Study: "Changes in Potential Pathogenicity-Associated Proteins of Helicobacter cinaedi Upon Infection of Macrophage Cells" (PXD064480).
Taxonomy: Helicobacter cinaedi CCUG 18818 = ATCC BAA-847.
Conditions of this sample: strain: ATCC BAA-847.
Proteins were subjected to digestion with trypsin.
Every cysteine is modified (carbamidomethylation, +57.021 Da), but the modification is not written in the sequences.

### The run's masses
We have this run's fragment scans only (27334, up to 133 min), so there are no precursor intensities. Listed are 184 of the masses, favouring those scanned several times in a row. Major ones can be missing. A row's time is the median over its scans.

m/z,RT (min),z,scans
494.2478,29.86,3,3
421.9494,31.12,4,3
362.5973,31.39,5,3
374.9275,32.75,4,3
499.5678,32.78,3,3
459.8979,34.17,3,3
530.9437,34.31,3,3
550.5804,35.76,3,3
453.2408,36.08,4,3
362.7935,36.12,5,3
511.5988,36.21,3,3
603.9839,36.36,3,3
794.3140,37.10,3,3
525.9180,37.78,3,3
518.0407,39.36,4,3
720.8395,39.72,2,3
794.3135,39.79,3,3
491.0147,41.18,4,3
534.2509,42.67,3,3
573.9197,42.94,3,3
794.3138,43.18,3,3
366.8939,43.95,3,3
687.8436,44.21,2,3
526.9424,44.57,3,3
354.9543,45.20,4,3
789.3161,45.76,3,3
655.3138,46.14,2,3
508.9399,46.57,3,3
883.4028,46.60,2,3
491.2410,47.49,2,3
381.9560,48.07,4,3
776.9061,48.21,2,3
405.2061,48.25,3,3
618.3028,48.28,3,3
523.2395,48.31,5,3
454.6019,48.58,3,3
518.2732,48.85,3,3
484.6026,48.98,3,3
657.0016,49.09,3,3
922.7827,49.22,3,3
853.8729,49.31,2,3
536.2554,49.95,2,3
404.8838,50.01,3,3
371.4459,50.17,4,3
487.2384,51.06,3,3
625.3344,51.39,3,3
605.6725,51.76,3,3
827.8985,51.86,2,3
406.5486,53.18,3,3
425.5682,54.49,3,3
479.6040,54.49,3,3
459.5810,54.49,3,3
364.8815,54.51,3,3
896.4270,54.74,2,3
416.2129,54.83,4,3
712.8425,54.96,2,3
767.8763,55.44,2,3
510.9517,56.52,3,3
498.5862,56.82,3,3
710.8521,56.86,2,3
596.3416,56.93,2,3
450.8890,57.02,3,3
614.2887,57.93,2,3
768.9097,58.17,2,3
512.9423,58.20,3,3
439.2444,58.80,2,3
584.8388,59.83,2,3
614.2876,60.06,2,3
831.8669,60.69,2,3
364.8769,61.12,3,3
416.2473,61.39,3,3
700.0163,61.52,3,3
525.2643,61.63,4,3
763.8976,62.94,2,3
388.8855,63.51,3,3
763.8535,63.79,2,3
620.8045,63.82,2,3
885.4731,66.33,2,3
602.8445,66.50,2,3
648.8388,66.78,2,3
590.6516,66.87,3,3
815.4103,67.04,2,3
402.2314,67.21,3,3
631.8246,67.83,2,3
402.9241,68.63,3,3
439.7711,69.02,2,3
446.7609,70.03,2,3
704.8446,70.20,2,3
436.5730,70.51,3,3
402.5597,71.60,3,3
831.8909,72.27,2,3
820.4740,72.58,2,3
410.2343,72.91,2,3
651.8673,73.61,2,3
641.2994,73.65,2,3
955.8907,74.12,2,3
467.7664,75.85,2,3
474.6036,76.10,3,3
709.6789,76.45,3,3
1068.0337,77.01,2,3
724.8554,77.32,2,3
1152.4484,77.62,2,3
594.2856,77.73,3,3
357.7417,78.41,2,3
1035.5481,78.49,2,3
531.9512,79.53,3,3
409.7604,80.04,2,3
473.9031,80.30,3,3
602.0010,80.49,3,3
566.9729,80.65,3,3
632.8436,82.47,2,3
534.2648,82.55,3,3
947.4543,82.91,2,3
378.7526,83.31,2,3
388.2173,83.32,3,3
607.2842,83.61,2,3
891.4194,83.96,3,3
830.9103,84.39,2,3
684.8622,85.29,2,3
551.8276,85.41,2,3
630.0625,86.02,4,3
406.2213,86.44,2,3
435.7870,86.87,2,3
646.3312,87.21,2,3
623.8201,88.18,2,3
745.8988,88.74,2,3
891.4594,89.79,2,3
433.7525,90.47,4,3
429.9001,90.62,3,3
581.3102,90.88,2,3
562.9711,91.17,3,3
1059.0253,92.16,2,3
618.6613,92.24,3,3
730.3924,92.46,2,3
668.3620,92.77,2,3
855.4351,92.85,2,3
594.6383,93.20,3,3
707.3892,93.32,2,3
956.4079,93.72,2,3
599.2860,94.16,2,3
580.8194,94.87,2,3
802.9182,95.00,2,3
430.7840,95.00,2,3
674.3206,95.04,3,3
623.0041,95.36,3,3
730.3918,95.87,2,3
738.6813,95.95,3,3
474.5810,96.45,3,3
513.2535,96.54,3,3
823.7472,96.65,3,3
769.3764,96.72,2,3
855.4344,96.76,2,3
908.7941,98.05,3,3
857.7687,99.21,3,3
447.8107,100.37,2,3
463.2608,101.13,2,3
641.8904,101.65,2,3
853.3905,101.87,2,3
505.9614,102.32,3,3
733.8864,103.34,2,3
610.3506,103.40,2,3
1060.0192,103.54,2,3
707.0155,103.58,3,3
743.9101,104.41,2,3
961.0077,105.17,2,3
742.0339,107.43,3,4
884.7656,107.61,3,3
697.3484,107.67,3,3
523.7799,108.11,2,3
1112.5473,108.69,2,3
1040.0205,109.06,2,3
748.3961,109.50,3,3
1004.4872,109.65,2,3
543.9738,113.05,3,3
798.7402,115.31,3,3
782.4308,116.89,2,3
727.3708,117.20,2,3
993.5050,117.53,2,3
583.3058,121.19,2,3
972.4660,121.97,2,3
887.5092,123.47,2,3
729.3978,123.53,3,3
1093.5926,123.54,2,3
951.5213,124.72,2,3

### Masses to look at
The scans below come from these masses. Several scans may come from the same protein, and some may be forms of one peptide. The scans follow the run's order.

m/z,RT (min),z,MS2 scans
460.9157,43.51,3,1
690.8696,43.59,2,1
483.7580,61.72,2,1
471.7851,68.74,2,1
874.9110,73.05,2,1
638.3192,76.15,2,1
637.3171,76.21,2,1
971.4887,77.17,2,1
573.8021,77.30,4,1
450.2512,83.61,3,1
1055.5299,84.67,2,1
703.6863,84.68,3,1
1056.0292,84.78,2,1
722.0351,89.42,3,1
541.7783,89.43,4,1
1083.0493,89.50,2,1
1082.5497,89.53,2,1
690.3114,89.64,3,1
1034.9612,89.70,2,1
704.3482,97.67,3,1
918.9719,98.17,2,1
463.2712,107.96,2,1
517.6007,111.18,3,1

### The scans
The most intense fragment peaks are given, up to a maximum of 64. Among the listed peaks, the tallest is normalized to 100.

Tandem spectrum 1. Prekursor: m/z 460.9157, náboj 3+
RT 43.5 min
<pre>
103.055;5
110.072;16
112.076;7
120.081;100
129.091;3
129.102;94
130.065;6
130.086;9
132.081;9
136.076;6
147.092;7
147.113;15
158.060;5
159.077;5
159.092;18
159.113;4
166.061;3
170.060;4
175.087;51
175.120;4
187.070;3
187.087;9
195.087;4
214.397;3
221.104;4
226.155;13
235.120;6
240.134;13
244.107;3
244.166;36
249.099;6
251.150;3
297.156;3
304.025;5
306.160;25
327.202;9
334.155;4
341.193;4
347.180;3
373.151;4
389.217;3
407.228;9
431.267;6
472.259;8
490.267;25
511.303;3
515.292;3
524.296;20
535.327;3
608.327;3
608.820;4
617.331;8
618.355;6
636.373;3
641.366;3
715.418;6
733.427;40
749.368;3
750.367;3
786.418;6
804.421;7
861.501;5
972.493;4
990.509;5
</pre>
Peak annotations:
120.081,immonium F
129.102,y1-H2O
733.427,y6
244.166,y2
306.160,a2
490.267,int(PTKY)
524.296,y9++
159.092,immonium W
147.113,y1
226.155,y2-H2O
407.228,y3
327.202,int(KPT)
130.086,y1-NH3
617.331,y10++
431.267,y7++
618.355,y5-H2O
136.076,immonium Y
715.418,y6-H2O
159.077,int(GE-CO)
334.155,b2
373.151,int(WGE)
608.820,b10-H2O++
515.292,y9-H2O++
535.327,y4
636.373,y5
244.107,int(WG)
187.070,int(GE)
608.327,y10-H2O++
389.217,y3-H2O
Possible peptides:
* FWGEKPTKYPK [0.99]
From: Lysozyme inhibitor LprI N-terminal domain-containing protein (HCBAA847_1438, A0AAI8QHF0)

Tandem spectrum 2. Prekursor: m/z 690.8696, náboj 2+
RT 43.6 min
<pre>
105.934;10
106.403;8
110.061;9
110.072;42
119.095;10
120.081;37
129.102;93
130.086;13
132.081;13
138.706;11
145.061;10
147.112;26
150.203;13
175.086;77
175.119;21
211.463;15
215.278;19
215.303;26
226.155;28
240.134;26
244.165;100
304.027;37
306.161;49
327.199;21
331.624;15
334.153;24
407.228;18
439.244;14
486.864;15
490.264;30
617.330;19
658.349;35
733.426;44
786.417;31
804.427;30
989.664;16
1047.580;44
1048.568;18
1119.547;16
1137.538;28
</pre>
Same neutral mass as scan 1, in a different charge state and at about the same time. Shared peaks include that scan's b2, y1, y2, y3, y6 and y10++.
Peak annotations:
244.165,y2
129.102,y1-H2O
306.161,a2
1047.580,y9
733.426,y6
120.081,immonium F
490.264,int(PTKY)
226.155,y2-H2O
147.112,y1
334.153,b2
327.199,int(KPT)
617.330,y10++
407.228,y3
130.086,y1-NH3
Possible peptides:
* FWGEKPTKYPK [0.99]
From: Lysozyme inhibitor LprI N-terminal domain-containing protein (HCBAA847_1438, A0AAI8QHF0)

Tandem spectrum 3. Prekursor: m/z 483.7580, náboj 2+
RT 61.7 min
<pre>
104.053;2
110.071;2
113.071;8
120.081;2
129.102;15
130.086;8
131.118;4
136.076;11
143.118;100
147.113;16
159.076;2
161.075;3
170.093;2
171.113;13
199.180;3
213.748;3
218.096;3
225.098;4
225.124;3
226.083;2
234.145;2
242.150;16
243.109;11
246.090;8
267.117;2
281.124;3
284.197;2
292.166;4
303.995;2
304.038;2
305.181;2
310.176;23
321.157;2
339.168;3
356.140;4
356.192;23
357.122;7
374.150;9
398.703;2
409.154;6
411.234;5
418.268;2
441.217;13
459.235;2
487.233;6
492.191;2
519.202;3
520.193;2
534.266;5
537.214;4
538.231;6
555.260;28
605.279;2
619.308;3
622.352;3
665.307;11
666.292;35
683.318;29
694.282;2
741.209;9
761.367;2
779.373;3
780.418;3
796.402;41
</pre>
Peak annotations:
143.118,a2
796.402,y6
666.292,y5-NH3
683.318,y5
555.260,y4
310.176,y2
356.192,int(IQN)
147.113,y1
242.150,int(IQ)
129.102,y1-H2O
171.113,b2
441.217,y3
136.076,immonium Y
243.109,int(QN)
374.150,int(QNM)
246.090,int(NM)
130.086,y1-NH3
409.154,int(NMY)
538.231,y4-NH3
487.233,int(IQNM)
537.214,int(QNMY)
292.166,y2-H2O
218.096,int(NM-CO)
779.373,y6-NH3
104.053,immonium M
398.703,y6++
284.197,b3
Possible peptides:
* GIIQNMYK [0.99]
From: Lysozyme inhibitor LprI N-terminal domain-containing protein (HCBAA847_1438, A0AAI8QHF0)

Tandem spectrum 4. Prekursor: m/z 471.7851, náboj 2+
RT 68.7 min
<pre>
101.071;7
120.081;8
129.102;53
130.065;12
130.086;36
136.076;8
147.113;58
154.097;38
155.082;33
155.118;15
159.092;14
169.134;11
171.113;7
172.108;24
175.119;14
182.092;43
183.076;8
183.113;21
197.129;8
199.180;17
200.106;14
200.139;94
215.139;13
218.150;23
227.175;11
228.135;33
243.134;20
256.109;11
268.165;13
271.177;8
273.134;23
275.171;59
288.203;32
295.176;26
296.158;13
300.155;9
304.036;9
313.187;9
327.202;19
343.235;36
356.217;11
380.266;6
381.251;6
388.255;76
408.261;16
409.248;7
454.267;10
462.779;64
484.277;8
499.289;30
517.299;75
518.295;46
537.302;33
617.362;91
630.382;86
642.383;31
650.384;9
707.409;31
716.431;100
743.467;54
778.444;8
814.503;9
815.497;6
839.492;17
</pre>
Peak annotations:
200.139,y2-H2O
630.382,y6
388.255,y4
517.299,y5
462.779,precursor-H2O++
275.171,y3
147.113,y1
743.467,y7
129.102,y1-H2O
182.092,b2-H2O
130.086,y1-NH3
537.302,b5-H2O
707.409,b7-H2O
499.289,y5-H2O
295.176,b3-H2O
172.108,a2
218.150,y2
243.134,int(LE)
199.180,int(LL-CO)
408.261,b4-H2O
215.139,int(LE-CO)
296.158,b3-NH3
227.175,int(LL)
356.217,int(LLE)
313.187,b3
814.503,y8
650.384,b6-H2O
300.155,int(ELG)
778.444,b8-H2O
183.076,b2-NH3
101.071,a1
171.113,int(LG)
409.248,b4-NH3
Possible peptides:
* QALLELGAK [0.99]
From: Molybdopterin molybdenumtransferase (moeA_2, A0AAI8MNR8)
Looks chimeric with: NLVVTELR (2+), giving y1 175.119, b2 228.135, y2 288.203, b3 327.202, y4 518.295, y5 617.362, y6 716.431

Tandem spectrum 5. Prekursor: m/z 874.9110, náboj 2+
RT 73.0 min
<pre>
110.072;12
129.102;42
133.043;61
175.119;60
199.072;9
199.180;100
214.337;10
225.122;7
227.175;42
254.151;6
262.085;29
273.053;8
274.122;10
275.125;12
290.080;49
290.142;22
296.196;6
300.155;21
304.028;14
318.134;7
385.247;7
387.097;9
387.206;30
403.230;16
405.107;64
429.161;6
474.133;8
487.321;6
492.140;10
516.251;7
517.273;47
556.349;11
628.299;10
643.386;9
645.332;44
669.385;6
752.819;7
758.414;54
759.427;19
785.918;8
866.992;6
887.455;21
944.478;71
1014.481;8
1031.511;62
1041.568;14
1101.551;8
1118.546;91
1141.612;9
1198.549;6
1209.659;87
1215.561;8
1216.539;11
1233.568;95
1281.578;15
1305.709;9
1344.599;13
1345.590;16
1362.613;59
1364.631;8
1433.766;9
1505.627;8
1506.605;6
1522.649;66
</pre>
Peak annotations:
199.180,a2
1233.568,y11
1118.546,y10
944.478,y8
1522.649,y13
405.107,int(CED)
1031.511,y9
133.043,immonium C(cam)
175.119,y1
1362.613,y12
758.414,y6
290.080,int(CE)
517.273,y4
645.332,y5
227.175,b2
387.206,b3
262.085,int(CE-CO)
290.142,y2
887.455,y7
300.155,int(GEL)
1345.590,y12-NH3
403.230,y3
1344.599,y12-H2O
1216.539,y11-NH3
274.122,int(IC)
492.140,int(CEDS)
628.299,y5-NH3
387.097,int(CED-H2O)
1014.481,y9-NH3
1215.561,y11-H2O
1505.627,y13-NH3
752.819,y13-H2O++
516.251,b4
Possible peptides:
* IICEDSSGELQNLDR [0.99]
From: Lysozyme inhibitor LprI N-terminal domain-containing protein (HCBAA847_1438, A0AAI8QHF0)

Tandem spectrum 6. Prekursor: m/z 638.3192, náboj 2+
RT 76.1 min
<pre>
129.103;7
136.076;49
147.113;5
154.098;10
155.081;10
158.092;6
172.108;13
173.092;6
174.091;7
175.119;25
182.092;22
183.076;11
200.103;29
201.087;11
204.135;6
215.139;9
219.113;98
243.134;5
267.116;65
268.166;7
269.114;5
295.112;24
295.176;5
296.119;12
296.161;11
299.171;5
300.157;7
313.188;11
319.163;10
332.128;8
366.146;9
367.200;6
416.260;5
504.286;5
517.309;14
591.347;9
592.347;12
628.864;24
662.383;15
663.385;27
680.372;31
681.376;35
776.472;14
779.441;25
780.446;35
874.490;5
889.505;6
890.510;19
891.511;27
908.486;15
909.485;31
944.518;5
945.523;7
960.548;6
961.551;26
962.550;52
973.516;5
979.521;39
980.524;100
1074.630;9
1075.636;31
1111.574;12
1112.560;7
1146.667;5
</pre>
Peak annotations:
980.524,y8 isotope
267.116,a2
136.076,immonium Y
979.521,y8
681.376,y5 isotope
780.446,y6 isotope
680.372,y5
909.485,y7 isotope
175.119,y1
779.441,y6
295.112,b2
908.486,y7
517.309,y4
366.146,b3
332.128,int(MAE)
300.157,int(AEV)
158.092,y1-NH3
416.260,y3
Possible peptides:
* YMAEVYTQLR with an M+2 precursor [0.99]
From: Lysozyme inhibitor LprI N-terminal domain-containing protein (HCBAA847_1438, A0AAI8QHF0)

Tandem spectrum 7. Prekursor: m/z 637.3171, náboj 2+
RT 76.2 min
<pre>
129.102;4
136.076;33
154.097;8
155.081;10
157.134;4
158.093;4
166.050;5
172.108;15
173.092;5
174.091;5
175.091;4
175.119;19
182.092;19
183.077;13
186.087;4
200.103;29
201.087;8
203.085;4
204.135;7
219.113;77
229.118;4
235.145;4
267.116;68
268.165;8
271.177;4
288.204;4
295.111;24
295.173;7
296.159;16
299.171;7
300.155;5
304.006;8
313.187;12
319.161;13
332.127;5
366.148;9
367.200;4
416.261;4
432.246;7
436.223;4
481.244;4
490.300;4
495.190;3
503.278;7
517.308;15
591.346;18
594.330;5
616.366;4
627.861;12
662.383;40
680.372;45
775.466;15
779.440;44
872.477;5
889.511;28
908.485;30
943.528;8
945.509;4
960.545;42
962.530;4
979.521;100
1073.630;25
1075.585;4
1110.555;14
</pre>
Peak annotations:
979.521,y8
267.116,a2
680.372,y5
779.440,y6
136.076,immonium Y
908.485,y7
295.111,b2
175.119,y1
517.308,y4
1110.555,y9
183.077,int(AE-H2O)
366.148,b3
201.087,int(AE)
332.127,int(MAE)
300.155,int(AEV)
173.092,int(AE-CO)
271.177,y2-NH3
416.261,y3
288.204,y2
175.091,int(MA-CO)
229.118,int(EV)
158.093,y1-NH3
203.085,int(MA)
495.190,b4
Possible peptides:
* YMAEVYTQLR [0.99]
From: Lysozyme inhibitor LprI N-terminal domain-containing protein (HCBAA847_1438, A0AAI8QHF0)
Looks chimeric with: QAIANLATTTLR (2+), giving b2 200.103, b3 313.187, y4 490.300, y5 591.346, y6 662.383, y7 775.466, y8 889.511, y9 960.545, y10 1073.630

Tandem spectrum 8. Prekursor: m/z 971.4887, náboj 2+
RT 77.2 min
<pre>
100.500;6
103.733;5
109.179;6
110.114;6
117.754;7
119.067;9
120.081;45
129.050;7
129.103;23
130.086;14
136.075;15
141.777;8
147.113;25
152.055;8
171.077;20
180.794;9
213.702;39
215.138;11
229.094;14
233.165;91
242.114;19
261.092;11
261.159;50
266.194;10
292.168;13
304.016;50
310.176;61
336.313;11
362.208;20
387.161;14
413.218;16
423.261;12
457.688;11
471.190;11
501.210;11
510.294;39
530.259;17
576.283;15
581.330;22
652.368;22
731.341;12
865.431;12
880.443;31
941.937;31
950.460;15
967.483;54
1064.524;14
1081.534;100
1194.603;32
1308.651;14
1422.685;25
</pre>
Peak annotations:
1081.534,y10
233.165,a2
310.176,y2
967.483,y9
261.159,b2
120.081,immonium F
510.294,y4
1194.603,y11
880.443,y8
147.113,y1
1422.685,y13
129.103,y1-H2O
652.368,y6
581.330,y5
362.208,b3
413.218,int(ANNI)
136.075,immonium Y
950.460,y9-NH3
130.086,y1-NH3
1308.651,y12
229.094,int(NN)
387.161,int(SANN)
292.168,y2-H2O
423.261,y3
731.341,b7-NH3
215.138,int(IT)
Possible peptides:
* FITSANNINSNNAASIYK [0.99]
From: Lysozyme inhibitor LprI N-terminal domain-containing protein (HCBAA847_1438, A0AAI8QHF0)

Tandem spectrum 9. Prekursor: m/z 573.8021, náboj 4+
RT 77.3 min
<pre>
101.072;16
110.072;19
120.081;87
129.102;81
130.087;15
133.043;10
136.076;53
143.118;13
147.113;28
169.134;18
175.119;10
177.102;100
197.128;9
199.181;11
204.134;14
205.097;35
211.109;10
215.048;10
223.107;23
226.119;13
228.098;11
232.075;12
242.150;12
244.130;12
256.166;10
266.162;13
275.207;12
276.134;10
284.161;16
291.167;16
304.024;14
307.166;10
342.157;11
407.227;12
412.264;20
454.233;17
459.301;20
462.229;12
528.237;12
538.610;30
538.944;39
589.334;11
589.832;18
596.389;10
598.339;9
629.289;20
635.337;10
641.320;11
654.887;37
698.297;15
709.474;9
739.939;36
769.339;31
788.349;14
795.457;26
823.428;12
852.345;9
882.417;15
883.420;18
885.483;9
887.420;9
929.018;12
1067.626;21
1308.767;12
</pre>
Peak annotations:
177.102,a2
120.081,immonium F
129.102,y1-H2O
136.076,immonium Y
654.887,y11++
739.939,y13++
205.097,b2
147.113,y1
795.457,y14-NH3++
1067.626,y9
412.264,y3
110.072,immonium H
589.832,y10-NH3++
101.072,immonium Q
130.087,y1-NH3
266.162,int(HK)
232.075,int(AC)
275.207,y2
242.150,int(LQ)
929.018,y16++
1308.767,y11
244.130,int(DK)
589.334,y10-H2O++
276.134,b3
596.389,y5
133.043,immonium C(cam)
598.339,y10++
709.474,y6
Possible peptides:
* GFACSYQGILQDDKLALHKK [0.99]
From: Molybdopterin molybdenumtransferase (moeA_2, A0AAI8MNR8)

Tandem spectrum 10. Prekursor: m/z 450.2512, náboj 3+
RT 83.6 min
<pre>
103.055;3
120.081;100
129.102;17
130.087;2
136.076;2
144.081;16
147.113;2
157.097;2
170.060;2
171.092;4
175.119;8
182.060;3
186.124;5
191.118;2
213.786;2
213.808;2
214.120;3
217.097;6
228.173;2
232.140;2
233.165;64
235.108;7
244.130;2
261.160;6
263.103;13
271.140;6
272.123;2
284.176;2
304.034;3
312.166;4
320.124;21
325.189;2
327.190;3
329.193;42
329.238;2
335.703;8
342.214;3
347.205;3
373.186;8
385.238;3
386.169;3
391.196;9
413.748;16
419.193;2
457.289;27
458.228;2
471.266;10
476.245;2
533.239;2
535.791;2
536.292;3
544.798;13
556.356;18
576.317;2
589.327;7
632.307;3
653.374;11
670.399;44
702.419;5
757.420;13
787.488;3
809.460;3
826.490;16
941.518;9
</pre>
Peak annotations:
120.081,immonium F
233.165,a2
670.399,y6
329.193,y3
457.289,y4
320.124,int(FDG)
556.356,y5
129.102,int(GV-CO)
826.490,y8
413.748,y8++
263.103,int(FD)
544.798,y10++
653.374,y6-NH3
471.266,y9++
941.518,y9
335.703,y6++
175.119,y1
235.108,int(FD-CO)
261.160,b2
271.140,int(GVN)
186.124,int(VN-CO)
312.166,y3-NH3
385.238,y7++
809.460,y8-NH3
327.190,y6-NH3++
342.214,int(NVK)
386.169,int(DGVN)
214.120,int(VN)
157.097,int(GV)
272.123,int(DGV)
232.140,y2
419.193,int(FDGV)
228.173,int(VK)
535.791,y10-H2O++
Possible peptides:
* FIFDGVNVKPGR [0.99]
From: Molybdopterin molybdenumtransferase (moeA_2, A0AAI8MNR8)

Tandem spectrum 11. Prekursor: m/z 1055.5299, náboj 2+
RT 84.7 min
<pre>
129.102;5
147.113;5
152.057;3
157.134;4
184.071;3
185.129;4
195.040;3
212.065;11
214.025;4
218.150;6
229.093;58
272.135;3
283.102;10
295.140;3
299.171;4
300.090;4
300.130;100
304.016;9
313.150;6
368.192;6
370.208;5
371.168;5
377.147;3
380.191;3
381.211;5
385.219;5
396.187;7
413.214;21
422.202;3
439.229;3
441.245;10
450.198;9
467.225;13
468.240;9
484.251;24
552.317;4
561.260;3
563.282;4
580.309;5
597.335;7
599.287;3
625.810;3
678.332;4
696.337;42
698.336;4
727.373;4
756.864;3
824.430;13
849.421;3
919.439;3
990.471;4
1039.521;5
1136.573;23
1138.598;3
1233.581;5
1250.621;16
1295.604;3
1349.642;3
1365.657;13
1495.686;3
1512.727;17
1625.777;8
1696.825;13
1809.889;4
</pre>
Peak annotations:
300.130,b3
229.093,b2
696.337,y6
484.251,b5
1136.573,y10
413.214,b4
1512.727,y13
1250.621,y11
824.430,y7
1365.657,y12
1696.825,y15
467.225,b5-NH3
212.065,b2-NH3
283.102,b3-NH3
441.245,int(PSQK)
468.240,y4
1625.777,y14
396.187,b4-NH3
597.335,b6
218.150,y2
313.150,int(PSQ)
370.208,int(NAIA)
129.102,y1-H2O
1233.581,y11-NH3
580.309,b6-NH3
147.113,y1
381.211,y3
1039.521,y9
385.219,a4
185.129,int(AI)
299.171,int(NAI)
1809.889,y16
157.134,int(AI-CO)
727.373,b7-NH3
678.332,y6-H2O
272.135,a3
756.864,y13++
377.147,int(FDN)
599.287,y5
625.810,y11++
1495.686,y13-NH3
295.140,int(PSQ-H2O)
Possible peptides:
* NNAIALFDNPSQKPMSYAK with an M+1 precursor [0.99]
From: Molybdopterin molybdenumtransferase (moeA_2, A0AAI8MNR8)

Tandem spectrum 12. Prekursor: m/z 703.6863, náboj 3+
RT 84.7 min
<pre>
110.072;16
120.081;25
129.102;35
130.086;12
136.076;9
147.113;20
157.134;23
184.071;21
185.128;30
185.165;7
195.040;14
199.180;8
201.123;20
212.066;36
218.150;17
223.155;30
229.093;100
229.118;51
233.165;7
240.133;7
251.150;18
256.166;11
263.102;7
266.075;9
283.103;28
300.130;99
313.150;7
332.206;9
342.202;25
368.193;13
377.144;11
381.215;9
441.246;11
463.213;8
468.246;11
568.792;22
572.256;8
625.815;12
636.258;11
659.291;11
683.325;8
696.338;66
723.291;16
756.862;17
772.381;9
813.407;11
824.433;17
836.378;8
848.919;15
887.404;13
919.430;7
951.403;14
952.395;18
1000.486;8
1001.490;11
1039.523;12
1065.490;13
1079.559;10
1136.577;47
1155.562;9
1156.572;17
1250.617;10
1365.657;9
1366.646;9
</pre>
Peak annotations:
229.093,b2
300.130,b3
696.338,y6
1136.577,y10
212.066,b2-NH3
129.102,y1-H2O
185.128,int(AI)
283.103,b3-NH3
120.081,immonium F
157.134,int(AI-CO)
568.792,y10++
147.113,y1
201.123,y2-NH3
218.150,y2
756.862,y13++
824.433,y7
848.919,y15++
130.086,y1-NH3
1039.523,y9
625.815,y11++
441.246,int(PSQK)
813.407,y14++
468.246,y4
256.166,int(AIA)
377.144,int(FDN)
1250.617,y11
1365.657,y12
136.076,immonium Y
381.215,y3
683.325,y12++
313.150,int(PSQ)
263.102,int(FD)
Possible peptides:
* NNAIALFDNPSQKPMSYAK [0.99]
From: Molybdopterin molybdenumtransferase (moeA_2, A0AAI8MNR8)

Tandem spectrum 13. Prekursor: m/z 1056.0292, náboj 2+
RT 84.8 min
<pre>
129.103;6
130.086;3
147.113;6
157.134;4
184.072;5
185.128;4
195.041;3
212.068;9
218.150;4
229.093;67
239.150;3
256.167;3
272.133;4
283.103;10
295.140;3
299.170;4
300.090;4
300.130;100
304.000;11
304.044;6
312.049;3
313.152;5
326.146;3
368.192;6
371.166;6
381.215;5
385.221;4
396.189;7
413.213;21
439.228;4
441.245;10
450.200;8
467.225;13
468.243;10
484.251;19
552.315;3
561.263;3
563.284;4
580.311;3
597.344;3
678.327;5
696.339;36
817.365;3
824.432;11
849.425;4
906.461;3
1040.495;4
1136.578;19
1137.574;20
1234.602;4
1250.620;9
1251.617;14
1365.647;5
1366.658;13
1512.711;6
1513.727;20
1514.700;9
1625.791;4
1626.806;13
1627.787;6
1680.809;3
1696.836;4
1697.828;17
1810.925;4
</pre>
Peak annotations:
300.130,b3
229.093,b2
696.339,y6
413.213,b4
1513.727,y13 isotope
1137.574,y10 isotope
484.251,b5
1136.578,y10
1697.828,y15 isotope
1251.617,y11 isotope
1366.658,y12 isotope
1626.806,y14 isotope
467.225,b5-NH3
824.432,y7
441.245,int(PSQK)
283.103,b3-NH3
468.243,y4
212.068,b2-NH3
1250.620,y11
396.189,b4-NH3
1512.711,y13
129.103,y1-H2O
147.113,y1
678.327,y6-H2O
1365.647,y12
381.215,y3
313.152,int(PSQ)
185.128,int(AI)
299.170,int(NAI)
157.134,int(AI-CO)
218.150,y2
385.221,a4
1696.836,y15
1625.791,y14
272.133,a3
580.311,b6-NH3
295.140,int(PSQ-H2O)
130.086,y1-NH3
256.167,int(AIA)
Possible peptides:
* NNAIALFDNPSQKPMSYAK with an M+2 precursor [0.99]
From: Molybdopterin molybdenumtransferase (moeA_2, A0AAI8MNR8)

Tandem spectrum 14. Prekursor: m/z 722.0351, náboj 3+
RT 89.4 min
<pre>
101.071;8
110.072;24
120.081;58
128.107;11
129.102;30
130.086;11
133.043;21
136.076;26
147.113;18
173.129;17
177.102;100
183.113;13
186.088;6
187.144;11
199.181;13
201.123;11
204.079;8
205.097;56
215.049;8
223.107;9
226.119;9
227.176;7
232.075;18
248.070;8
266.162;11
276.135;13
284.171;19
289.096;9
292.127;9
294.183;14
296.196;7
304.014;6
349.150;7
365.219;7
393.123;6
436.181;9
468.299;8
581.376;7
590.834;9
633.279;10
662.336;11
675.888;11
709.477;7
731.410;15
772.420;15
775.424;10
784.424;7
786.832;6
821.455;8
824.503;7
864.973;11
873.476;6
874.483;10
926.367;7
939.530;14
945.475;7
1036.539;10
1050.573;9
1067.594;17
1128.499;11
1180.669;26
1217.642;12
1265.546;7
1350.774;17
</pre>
Relative to scan 9, the neutral mass is about 128.10 Da lighter. The peaks in common include scan 9's b2, b3 and y1. Shifted by that mass: that scan's y3 to 284.171 (y2 here), y5 to 468.299 (y4 here), y6 to 581.376 (y5 here), y9 to 939.530 (y8 here), y11 to 1180.669 (y10 here).
Peak annotations:
177.102,a2
120.081,immonium F
205.097,b2
129.102,y1-H2O
1180.669,y10
136.076,immonium Y
110.072,immonium H
133.043,immonium C(cam)
284.171,y2
232.075,int(AC)
147.113,y1
1067.594,y9
1350.774,y12
731.410,y13-NH3++
939.530,y8
199.181,int(IL-CO)
276.135,b3
675.888,y12++
130.086,y1-NH3
266.162,y2-H2O
864.973,y15++
292.127,int(YQ)
436.181,int(SYQG)
1050.573,y9-NH3
590.834,y10++
468.299,y4
101.071,immonium Q
248.070,int(CS)
821.455,y14++
204.079,int(AC-CO)
709.477,y6
824.503,y7
349.150,int(YQG)
581.376,y5
227.176,int(IL)
186.088,int(QG)
Possible peptides:
* GFACSYQGILQDDKLALHK [0.99]
From: Molybdopterin molybdenumtransferase (moeA_2, A0AAI8MNR8)

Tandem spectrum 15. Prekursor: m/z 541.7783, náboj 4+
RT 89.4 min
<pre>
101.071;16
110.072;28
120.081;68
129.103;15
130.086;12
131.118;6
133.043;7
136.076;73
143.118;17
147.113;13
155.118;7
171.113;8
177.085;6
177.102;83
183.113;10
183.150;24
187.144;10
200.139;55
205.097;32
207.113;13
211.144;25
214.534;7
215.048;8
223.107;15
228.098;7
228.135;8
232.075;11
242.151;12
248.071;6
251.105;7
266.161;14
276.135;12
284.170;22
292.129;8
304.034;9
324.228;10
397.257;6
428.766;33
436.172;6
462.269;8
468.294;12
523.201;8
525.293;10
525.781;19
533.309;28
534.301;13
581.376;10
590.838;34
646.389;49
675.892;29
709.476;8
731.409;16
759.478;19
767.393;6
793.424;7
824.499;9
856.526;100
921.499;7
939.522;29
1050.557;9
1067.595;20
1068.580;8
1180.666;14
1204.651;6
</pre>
The same neutral mass as scan 14, at another charge and at about the same time. Recurring here: that scan's y5, y6, y7, y8, y9, y10, y10++ and y12++.
Peak annotations:
177.102,a2
136.076,immonium Y
120.081,immonium F
590.838,y10++
205.097,b2
939.522,y8
675.892,y12++
110.072,immonium H
284.170,y2
1067.595,y9
525.781,y9-NH3++
143.118,int(GI-CO)
101.071,immonium Q
731.409,y13-NH3++
129.103,y1-H2O
223.107,int(SY-CO)
1180.666,y10
266.161,y2-H2O
534.301,y9++
147.113,y1
276.135,b3
242.151,int(LQ)
468.294,y4
130.086,y1-NH3
232.075,int(AC)
525.293,y9-H2O++
581.376,y5
1050.557,y9-NH3
824.499,y7
709.476,y6
171.113,int(GI)
292.129,int(YQ)
523.201,b5
921.499,y8-H2O
133.043,immonium C(cam)
251.105,int(SY)
436.172,b4
248.071,int(CS)
397.257,y3
Possible peptides:
* GFACSYQGILQDDKLALHK [0.99]
From: Molybdopterin molybdenumtransferase (moeA_2, A0AAI8MNR8)
Looks chimeric with: NLPLIAVTSR (2+), giving b2 228.135, y4 462.269, y5 533.309, y6 646.389, y7 759.478, y8 856.526

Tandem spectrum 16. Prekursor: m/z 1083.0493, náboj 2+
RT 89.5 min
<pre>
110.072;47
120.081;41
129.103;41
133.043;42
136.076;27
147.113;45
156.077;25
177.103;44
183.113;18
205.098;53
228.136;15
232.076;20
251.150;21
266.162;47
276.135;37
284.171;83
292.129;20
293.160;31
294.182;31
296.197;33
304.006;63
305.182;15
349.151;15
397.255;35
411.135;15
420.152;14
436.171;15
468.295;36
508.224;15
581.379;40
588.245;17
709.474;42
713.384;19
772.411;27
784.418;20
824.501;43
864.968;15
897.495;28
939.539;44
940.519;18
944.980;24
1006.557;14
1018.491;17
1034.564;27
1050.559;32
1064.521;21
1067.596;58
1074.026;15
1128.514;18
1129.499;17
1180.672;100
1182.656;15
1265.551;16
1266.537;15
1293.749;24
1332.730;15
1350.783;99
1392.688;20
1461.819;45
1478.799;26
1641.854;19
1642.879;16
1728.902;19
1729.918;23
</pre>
Peak annotations:
1180.672,y10
1350.783,y12
284.171,y2
1067.596,y9
205.098,b2
110.072,immonium H
266.162,y2-H2O
147.113,y1
1461.819,y13-NH3
939.539,y8
177.103,a2
824.501,y7
709.474,y6
133.043,immonium C(cam)
120.081,immonium F
129.103,y1-H2O
581.379,y5
276.135,b3
468.295,y4
397.255,y3
1050.559,y9-NH3
136.076,immonium Y
944.980,y16++
1293.749,y11
1729.918,y15 isotope
251.150,int(LH)
292.129,int(YQ)
232.076,int(AC)
1728.902,y15
1074.026,precursor-NH3++
349.151,int(YQG)
864.968,y15++
411.135,int(CSY)
436.171,b4
Possible peptides:
* GFACSYQGILQDDKLALHK with an M+1 precursor [0.99]
From: Molybdopterin molybdenumtransferase (moeA_2, A0AAI8MNR8)

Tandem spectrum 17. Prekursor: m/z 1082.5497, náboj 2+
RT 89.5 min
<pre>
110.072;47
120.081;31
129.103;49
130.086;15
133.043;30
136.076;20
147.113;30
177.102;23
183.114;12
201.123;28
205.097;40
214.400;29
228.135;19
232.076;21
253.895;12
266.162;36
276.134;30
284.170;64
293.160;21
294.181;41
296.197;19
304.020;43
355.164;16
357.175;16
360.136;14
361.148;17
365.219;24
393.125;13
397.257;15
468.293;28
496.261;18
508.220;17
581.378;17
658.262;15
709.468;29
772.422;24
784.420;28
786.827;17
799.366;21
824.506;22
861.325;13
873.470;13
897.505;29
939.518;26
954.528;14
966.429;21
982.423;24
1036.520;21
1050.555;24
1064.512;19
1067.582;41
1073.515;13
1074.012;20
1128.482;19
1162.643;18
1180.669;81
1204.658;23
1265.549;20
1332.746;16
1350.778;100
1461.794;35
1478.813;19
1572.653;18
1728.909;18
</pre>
The same neutral mass as scan 15, at another charge and at about the same time. Shared peaks include scan 15's y3, y4, y5, y6, y7, y8, y9 and y10.
Peak annotations:
1350.778,y12
1180.669,y10
284.170,y2
129.103,y1-H2O
110.072,immonium H
1067.582,y9
205.097,b2
266.162,y2-H2O
1461.794,y13-NH3
120.081,immonium F
133.043,immonium C(cam)
147.113,y1
276.134,b3
709.468,y6
468.293,y4
939.518,y8
1050.555,y9-NH3
177.102,a2
824.506,y7
966.429,b9-H2O
232.076,int(AC)
136.076,immonium Y
1074.012,precursor-NH3++
1478.813,y13
1728.909,y15
1162.643,y10-H2O
581.378,y5
357.175,int(LQD)
1332.746,y12-H2O
130.086,y1-NH3
397.257,y3
Possible peptides:
* GFACSYQGILQDDKLALHK [0.99]
From: Molybdopterin molybdenumtransferase (moeA_2, A0AAI8MNR8)

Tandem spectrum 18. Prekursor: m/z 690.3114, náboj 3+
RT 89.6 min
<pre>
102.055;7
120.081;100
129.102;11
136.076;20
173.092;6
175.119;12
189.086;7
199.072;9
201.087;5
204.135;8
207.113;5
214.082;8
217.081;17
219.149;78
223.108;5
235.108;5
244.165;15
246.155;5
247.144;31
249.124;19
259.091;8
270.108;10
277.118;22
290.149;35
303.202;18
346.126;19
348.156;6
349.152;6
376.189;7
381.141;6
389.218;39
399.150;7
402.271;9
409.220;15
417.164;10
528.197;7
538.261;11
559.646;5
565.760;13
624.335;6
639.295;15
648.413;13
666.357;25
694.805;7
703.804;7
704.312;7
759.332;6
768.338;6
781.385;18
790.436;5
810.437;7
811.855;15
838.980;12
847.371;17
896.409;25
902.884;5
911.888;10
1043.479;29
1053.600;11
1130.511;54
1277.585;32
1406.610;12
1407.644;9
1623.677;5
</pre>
Peak annotations:
120.081,immonium F
219.149,a2
1130.511,y9
1277.585,y10
247.144,b2
1043.479,y8
896.409,y7
666.357,y5
277.118,int(FE)
136.076,immonium Y
249.124,int(FE-CO)
346.126,int(SEE)
781.385,y6
847.371,y14++
217.081,int(SE)
811.855,y13++
409.220,y3
639.295,y10++
565.760,y9++
1406.610,y11
175.119,y1
538.261,y4
911.888,y15++
417.164,int(EASE)
199.072,int(SE-H2O)
259.091,int(EE)
189.086,int(SE-CO)
376.189,b3
694.805,y11-H2O++
102.055,immonium E
768.338,y12++
759.332,y12-H2O++
348.156,int(FEA)
173.092,int(EA-CO)
246.155,y2
207.113,int(FS-CO)
902.884,y15-H2O++
201.087,int(EA)
235.108,int(FS)
Possible peptides:
* VFEASEEFSFDDKEYAR [0.99]
From: Lysozyme inhibitor LprI N-terminal domain-containing protein (HCBAA847_1438, A0AAI8QHF0)

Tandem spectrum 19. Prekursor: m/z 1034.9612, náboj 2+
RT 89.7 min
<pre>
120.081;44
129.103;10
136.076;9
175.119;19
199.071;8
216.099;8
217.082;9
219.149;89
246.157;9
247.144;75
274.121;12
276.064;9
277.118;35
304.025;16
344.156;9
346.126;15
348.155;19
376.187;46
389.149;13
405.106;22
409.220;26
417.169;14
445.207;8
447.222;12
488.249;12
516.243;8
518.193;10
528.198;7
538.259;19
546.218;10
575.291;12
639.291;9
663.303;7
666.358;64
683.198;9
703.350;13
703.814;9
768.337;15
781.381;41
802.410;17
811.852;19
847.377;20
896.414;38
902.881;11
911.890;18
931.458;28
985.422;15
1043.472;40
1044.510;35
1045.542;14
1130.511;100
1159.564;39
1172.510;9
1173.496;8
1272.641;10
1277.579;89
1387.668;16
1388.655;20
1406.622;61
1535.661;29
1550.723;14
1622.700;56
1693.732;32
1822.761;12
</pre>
The same neutral mass as scan 18, at another charge and at about the same time. Shared peaks include that scan's y9, y10, y10++, y11, y12++, y13++, y14++ and y15++.
Peak annotations:
1130.511,y9
1277.579,y10
219.149,a2
247.144,b2
666.358,y5
1406.622,y11
1622.700,y13
376.187,b3
120.081,immonium F
781.381,y6
1043.472,y8
896.414,y7
277.118,int(FE)
1693.732,y14
1535.661,y12
409.220,y3
847.377,y14++
538.259,y4
348.155,int(FEA)
811.852,y13++
175.119,y1
911.890,y15++
985.422,y16++
768.337,y12++
346.126,int(SEE)
1822.761,y15
447.222,b4
902.881,y15-H2O++
703.814,y11++
246.157,y2
217.082,int(SE)
639.291,y10++
136.076,immonium Y
199.071,int(SE-H2O)
516.243,b5-H2O
1173.496,b10
663.303,b6
Possible peptides:
* VFEASEEFSFDDKEYAR [0.99]
From: Lysozyme inhibitor LprI N-terminal domain-containing protein (HCBAA847_1438, A0AAI8QHF0)

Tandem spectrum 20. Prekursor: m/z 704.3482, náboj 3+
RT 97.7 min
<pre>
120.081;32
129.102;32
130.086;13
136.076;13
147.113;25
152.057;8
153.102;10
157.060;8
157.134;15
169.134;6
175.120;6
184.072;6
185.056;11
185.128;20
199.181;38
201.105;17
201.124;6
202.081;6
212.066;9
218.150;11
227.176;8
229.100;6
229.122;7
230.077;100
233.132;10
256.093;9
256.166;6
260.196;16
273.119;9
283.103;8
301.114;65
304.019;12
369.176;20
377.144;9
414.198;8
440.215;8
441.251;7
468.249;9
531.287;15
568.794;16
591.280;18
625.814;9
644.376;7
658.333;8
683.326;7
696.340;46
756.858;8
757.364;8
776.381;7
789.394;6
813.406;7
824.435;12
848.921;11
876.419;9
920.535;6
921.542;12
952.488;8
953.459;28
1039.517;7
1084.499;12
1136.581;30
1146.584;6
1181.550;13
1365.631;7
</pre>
Peak annotations:
230.077,b2
301.114,b3
696.340,y6
129.102,y1-H2O
120.081,immonium F
1136.581,y10
147.113,y1
185.128,int(AI)
201.105,int(PM-CO)
568.794,y10++
157.134,int(AI-CO)
130.086,y1-NH3
136.076,immonium Y
824.435,y7
218.150,y2
848.921,y15++
468.249,y4
625.814,y11++
212.066,b2-H2O
273.119,a3
377.144,int(FDN)
283.103,b3-H2O
952.488,y8
414.198,b4
757.364,y13++ isotope
756.858,y13++
1039.517,y9
813.406,y14++
683.326,y12++
1365.631,y12
201.124,y2-NH3
229.100,int(PM)
256.166,int(AIA)
202.081,a2
Possible peptides:
* N[+0.9840]NAIALFDNPSQKPMSYAK with an M+1 precursor [0.50]
* NN[+0.9840]AIALFDNPSQKPMSYAK with an M+1 precursor [0.40]
From: Molybdopterin molybdenumtransferase (moeA_2, A0AAI8MNR8)

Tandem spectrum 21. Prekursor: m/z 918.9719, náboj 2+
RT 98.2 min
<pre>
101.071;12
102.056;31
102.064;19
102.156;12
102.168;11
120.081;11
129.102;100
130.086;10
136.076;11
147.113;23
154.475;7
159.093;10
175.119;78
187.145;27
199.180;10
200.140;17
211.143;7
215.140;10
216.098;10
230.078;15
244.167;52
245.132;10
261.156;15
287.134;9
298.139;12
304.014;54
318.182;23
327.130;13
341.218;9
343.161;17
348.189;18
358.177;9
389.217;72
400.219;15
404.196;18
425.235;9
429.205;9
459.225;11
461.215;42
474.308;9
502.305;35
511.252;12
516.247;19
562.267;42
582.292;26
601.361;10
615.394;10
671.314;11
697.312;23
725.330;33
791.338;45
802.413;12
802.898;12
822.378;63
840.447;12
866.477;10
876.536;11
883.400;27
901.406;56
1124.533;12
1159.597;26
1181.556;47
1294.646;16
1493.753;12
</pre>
Peak annotations: none made
Possible peptides: not identified

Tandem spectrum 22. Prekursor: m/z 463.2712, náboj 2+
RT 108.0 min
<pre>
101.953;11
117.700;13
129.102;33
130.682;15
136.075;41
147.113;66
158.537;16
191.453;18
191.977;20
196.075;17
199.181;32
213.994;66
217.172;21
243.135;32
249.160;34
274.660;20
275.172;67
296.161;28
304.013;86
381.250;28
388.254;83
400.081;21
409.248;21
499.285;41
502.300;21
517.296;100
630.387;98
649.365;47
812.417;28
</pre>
Relative to scan 4, this peptide measures about 17.03 Da lighter. Shared peaks include scan 4's y1, y3, y4, y5 and y6. Shifted by that mass: scan 4's b3 to 296.161.
Peak annotations:
517.296,y5
630.387,y6
388.254,y4
275.172,y3
147.113,y1
499.285,y5-H2O
129.102,y1-H2O
243.135,int(LE)
296.161,b3
381.250,a4
409.248,b4
Possible peptides:
* [-17.0265]-QALLELGAK [0.99]
From: Molybdopterin molybdenumtransferase (moeA_2, A0AAI8MNR8)

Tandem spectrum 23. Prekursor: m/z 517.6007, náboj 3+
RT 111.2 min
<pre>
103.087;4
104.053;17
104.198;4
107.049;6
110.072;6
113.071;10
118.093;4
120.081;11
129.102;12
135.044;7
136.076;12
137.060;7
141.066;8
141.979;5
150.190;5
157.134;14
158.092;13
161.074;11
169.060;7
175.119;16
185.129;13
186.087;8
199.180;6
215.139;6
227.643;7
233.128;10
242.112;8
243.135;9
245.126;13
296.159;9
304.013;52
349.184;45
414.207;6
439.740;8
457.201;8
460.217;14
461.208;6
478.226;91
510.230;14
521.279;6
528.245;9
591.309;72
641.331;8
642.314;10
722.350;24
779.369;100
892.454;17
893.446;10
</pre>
Peak annotations:
779.369,y7
478.226,y4
591.309,y5
349.184,y3
722.350,y6
892.454,y8
104.053,immonium M
175.119,y1
460.217,y4-H2O
157.134,int(AL-CO)
158.092,a2
185.129,int(AL)
245.126,y2-NH3
642.314,b7-NH3
243.135,int(IE)
528.245,b6-H2O
296.159,y5++
641.331,b7-H2O
186.087,b2
457.201,b5-H2O
169.060,b2-NH3
461.208,int(MIES)
215.139,int(IE-CO)
Possible peptides:
* ANTTSALLGMIESSR [0.99]
From: Molybdopterin molybdenumtransferase (moeA_2, A0AAI8MNR8)

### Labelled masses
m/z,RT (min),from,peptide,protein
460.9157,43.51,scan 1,FWGEKPTKYPK,Lysozyme inhibitor LprI N-terminal domain-containing protein (A0AAI8QHF0)
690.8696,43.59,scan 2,FWGEKPTKYPK,Lysozyme inhibitor LprI N-terminal domain-containing protein (A0AAI8QHF0)
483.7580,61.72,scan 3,GIIQNMYK,Lysozyme inhibitor LprI N-terminal domain-containing protein (A0AAI8QHF0)
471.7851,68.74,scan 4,QALLELGAK,Molybdopterin molybdenumtransferase (A0AAI8MNR8)
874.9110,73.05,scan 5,IICEDSSGELQNLDR,Lysozyme inhibitor LprI N-terminal domain-containing protein (A0AAI8QHF0)
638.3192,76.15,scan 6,YMAEVYTQLR with an M+2 precursor,Lysozyme inhibitor LprI N-terminal domain-containing protein (A0AAI8QHF0)
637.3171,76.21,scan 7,YMAEVYTQLR,Lysozyme inhibitor LprI N-terminal domain-containing protein (A0AAI8QHF0)
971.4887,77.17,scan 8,FITSANNINSNNAASIYK,Lysozyme inhibitor LprI N-terminal domain-containing protein (A0AAI8QHF0)
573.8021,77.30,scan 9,GFACSYQGILQDDKLALHKK,Molybdopterin molybdenumtransferase (A0AAI8MNR8)
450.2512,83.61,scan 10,FIFDGVNVKPGR,Molybdopterin molybdenumtransferase (A0AAI8MNR8)
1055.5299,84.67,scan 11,NNAIALFDNPSQKPMSYAK with an M+1 precursor,Molybdopterin molybdenumtransferase (A0AAI8MNR8)
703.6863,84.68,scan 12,NNAIALFDNPSQKPMSYAK,Molybdopterin molybdenumtransferase (A0AAI8MNR8)
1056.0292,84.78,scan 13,NNAIALFDNPSQKPMSYAK with an M+2 precursor,Molybdopterin molybdenumtransferase (A0AAI8MNR8)
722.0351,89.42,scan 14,GFACSYQGILQDDKLALHK,Molybdopterin molybdenumtransferase (A0AAI8MNR8)
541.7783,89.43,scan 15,GFACSYQGILQDDKLALHK,Molybdopterin molybdenumtransferase (A0AAI8MNR8)
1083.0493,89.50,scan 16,GFACSYQGILQDDKLALHK with an M+1 precursor,Molybdopterin molybdenumtransferase (A0AAI8MNR8)
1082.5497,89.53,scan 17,GFACSYQGILQDDKLALHK,Molybdopterin molybdenumtransferase (A0AAI8MNR8)
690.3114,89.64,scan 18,VFEASEEFSFDDKEYAR,Lysozyme inhibitor LprI N-terminal domain-containing protein (A0AAI8QHF0)
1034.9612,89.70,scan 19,VFEASEEFSFDDKEYAR,Lysozyme inhibitor LprI N-terminal domain-containing protein (A0AAI8QHF0)
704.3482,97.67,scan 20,N[+0.9840]NAIALFDNPSQKPMSYAK with an M+1 precursor (uncertain),Molybdopterin molybdenumtransferase (A0AAI8MNR8)
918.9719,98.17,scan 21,unknown,-
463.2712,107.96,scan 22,[-17.0265]-QALLELGAK,Molybdopterin molybdenumtransferase (A0AAI8MNR8)
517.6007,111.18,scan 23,ANTTSALLGMIESSR,Molybdopterin molybdenumtransferase (A0AAI8MNR8)

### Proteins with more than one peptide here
- Scans 1, 2, 3, 5, 6, 7, 8, 18 and 19: 6 peptides of Lysozyme inhibitor LprI N-terminal domain-containing protein (HCBAA847_1438, A0AAI8QHF0). These scans cover residues 42-66, 91-108, 128-135, 311-327 and 361-371 of its 387 residues.
- Scans 4, 9, 10, 11, 12, 13, 14, 15, 16, 17, 20, 22 and 23: 6 peptides of Molybdopterin molybdenumtransferase (moeA_2, A0AAI8MNR8). These scans cover residues 212-231, 257-277, 337-351 and 371-389 of its 411 residues.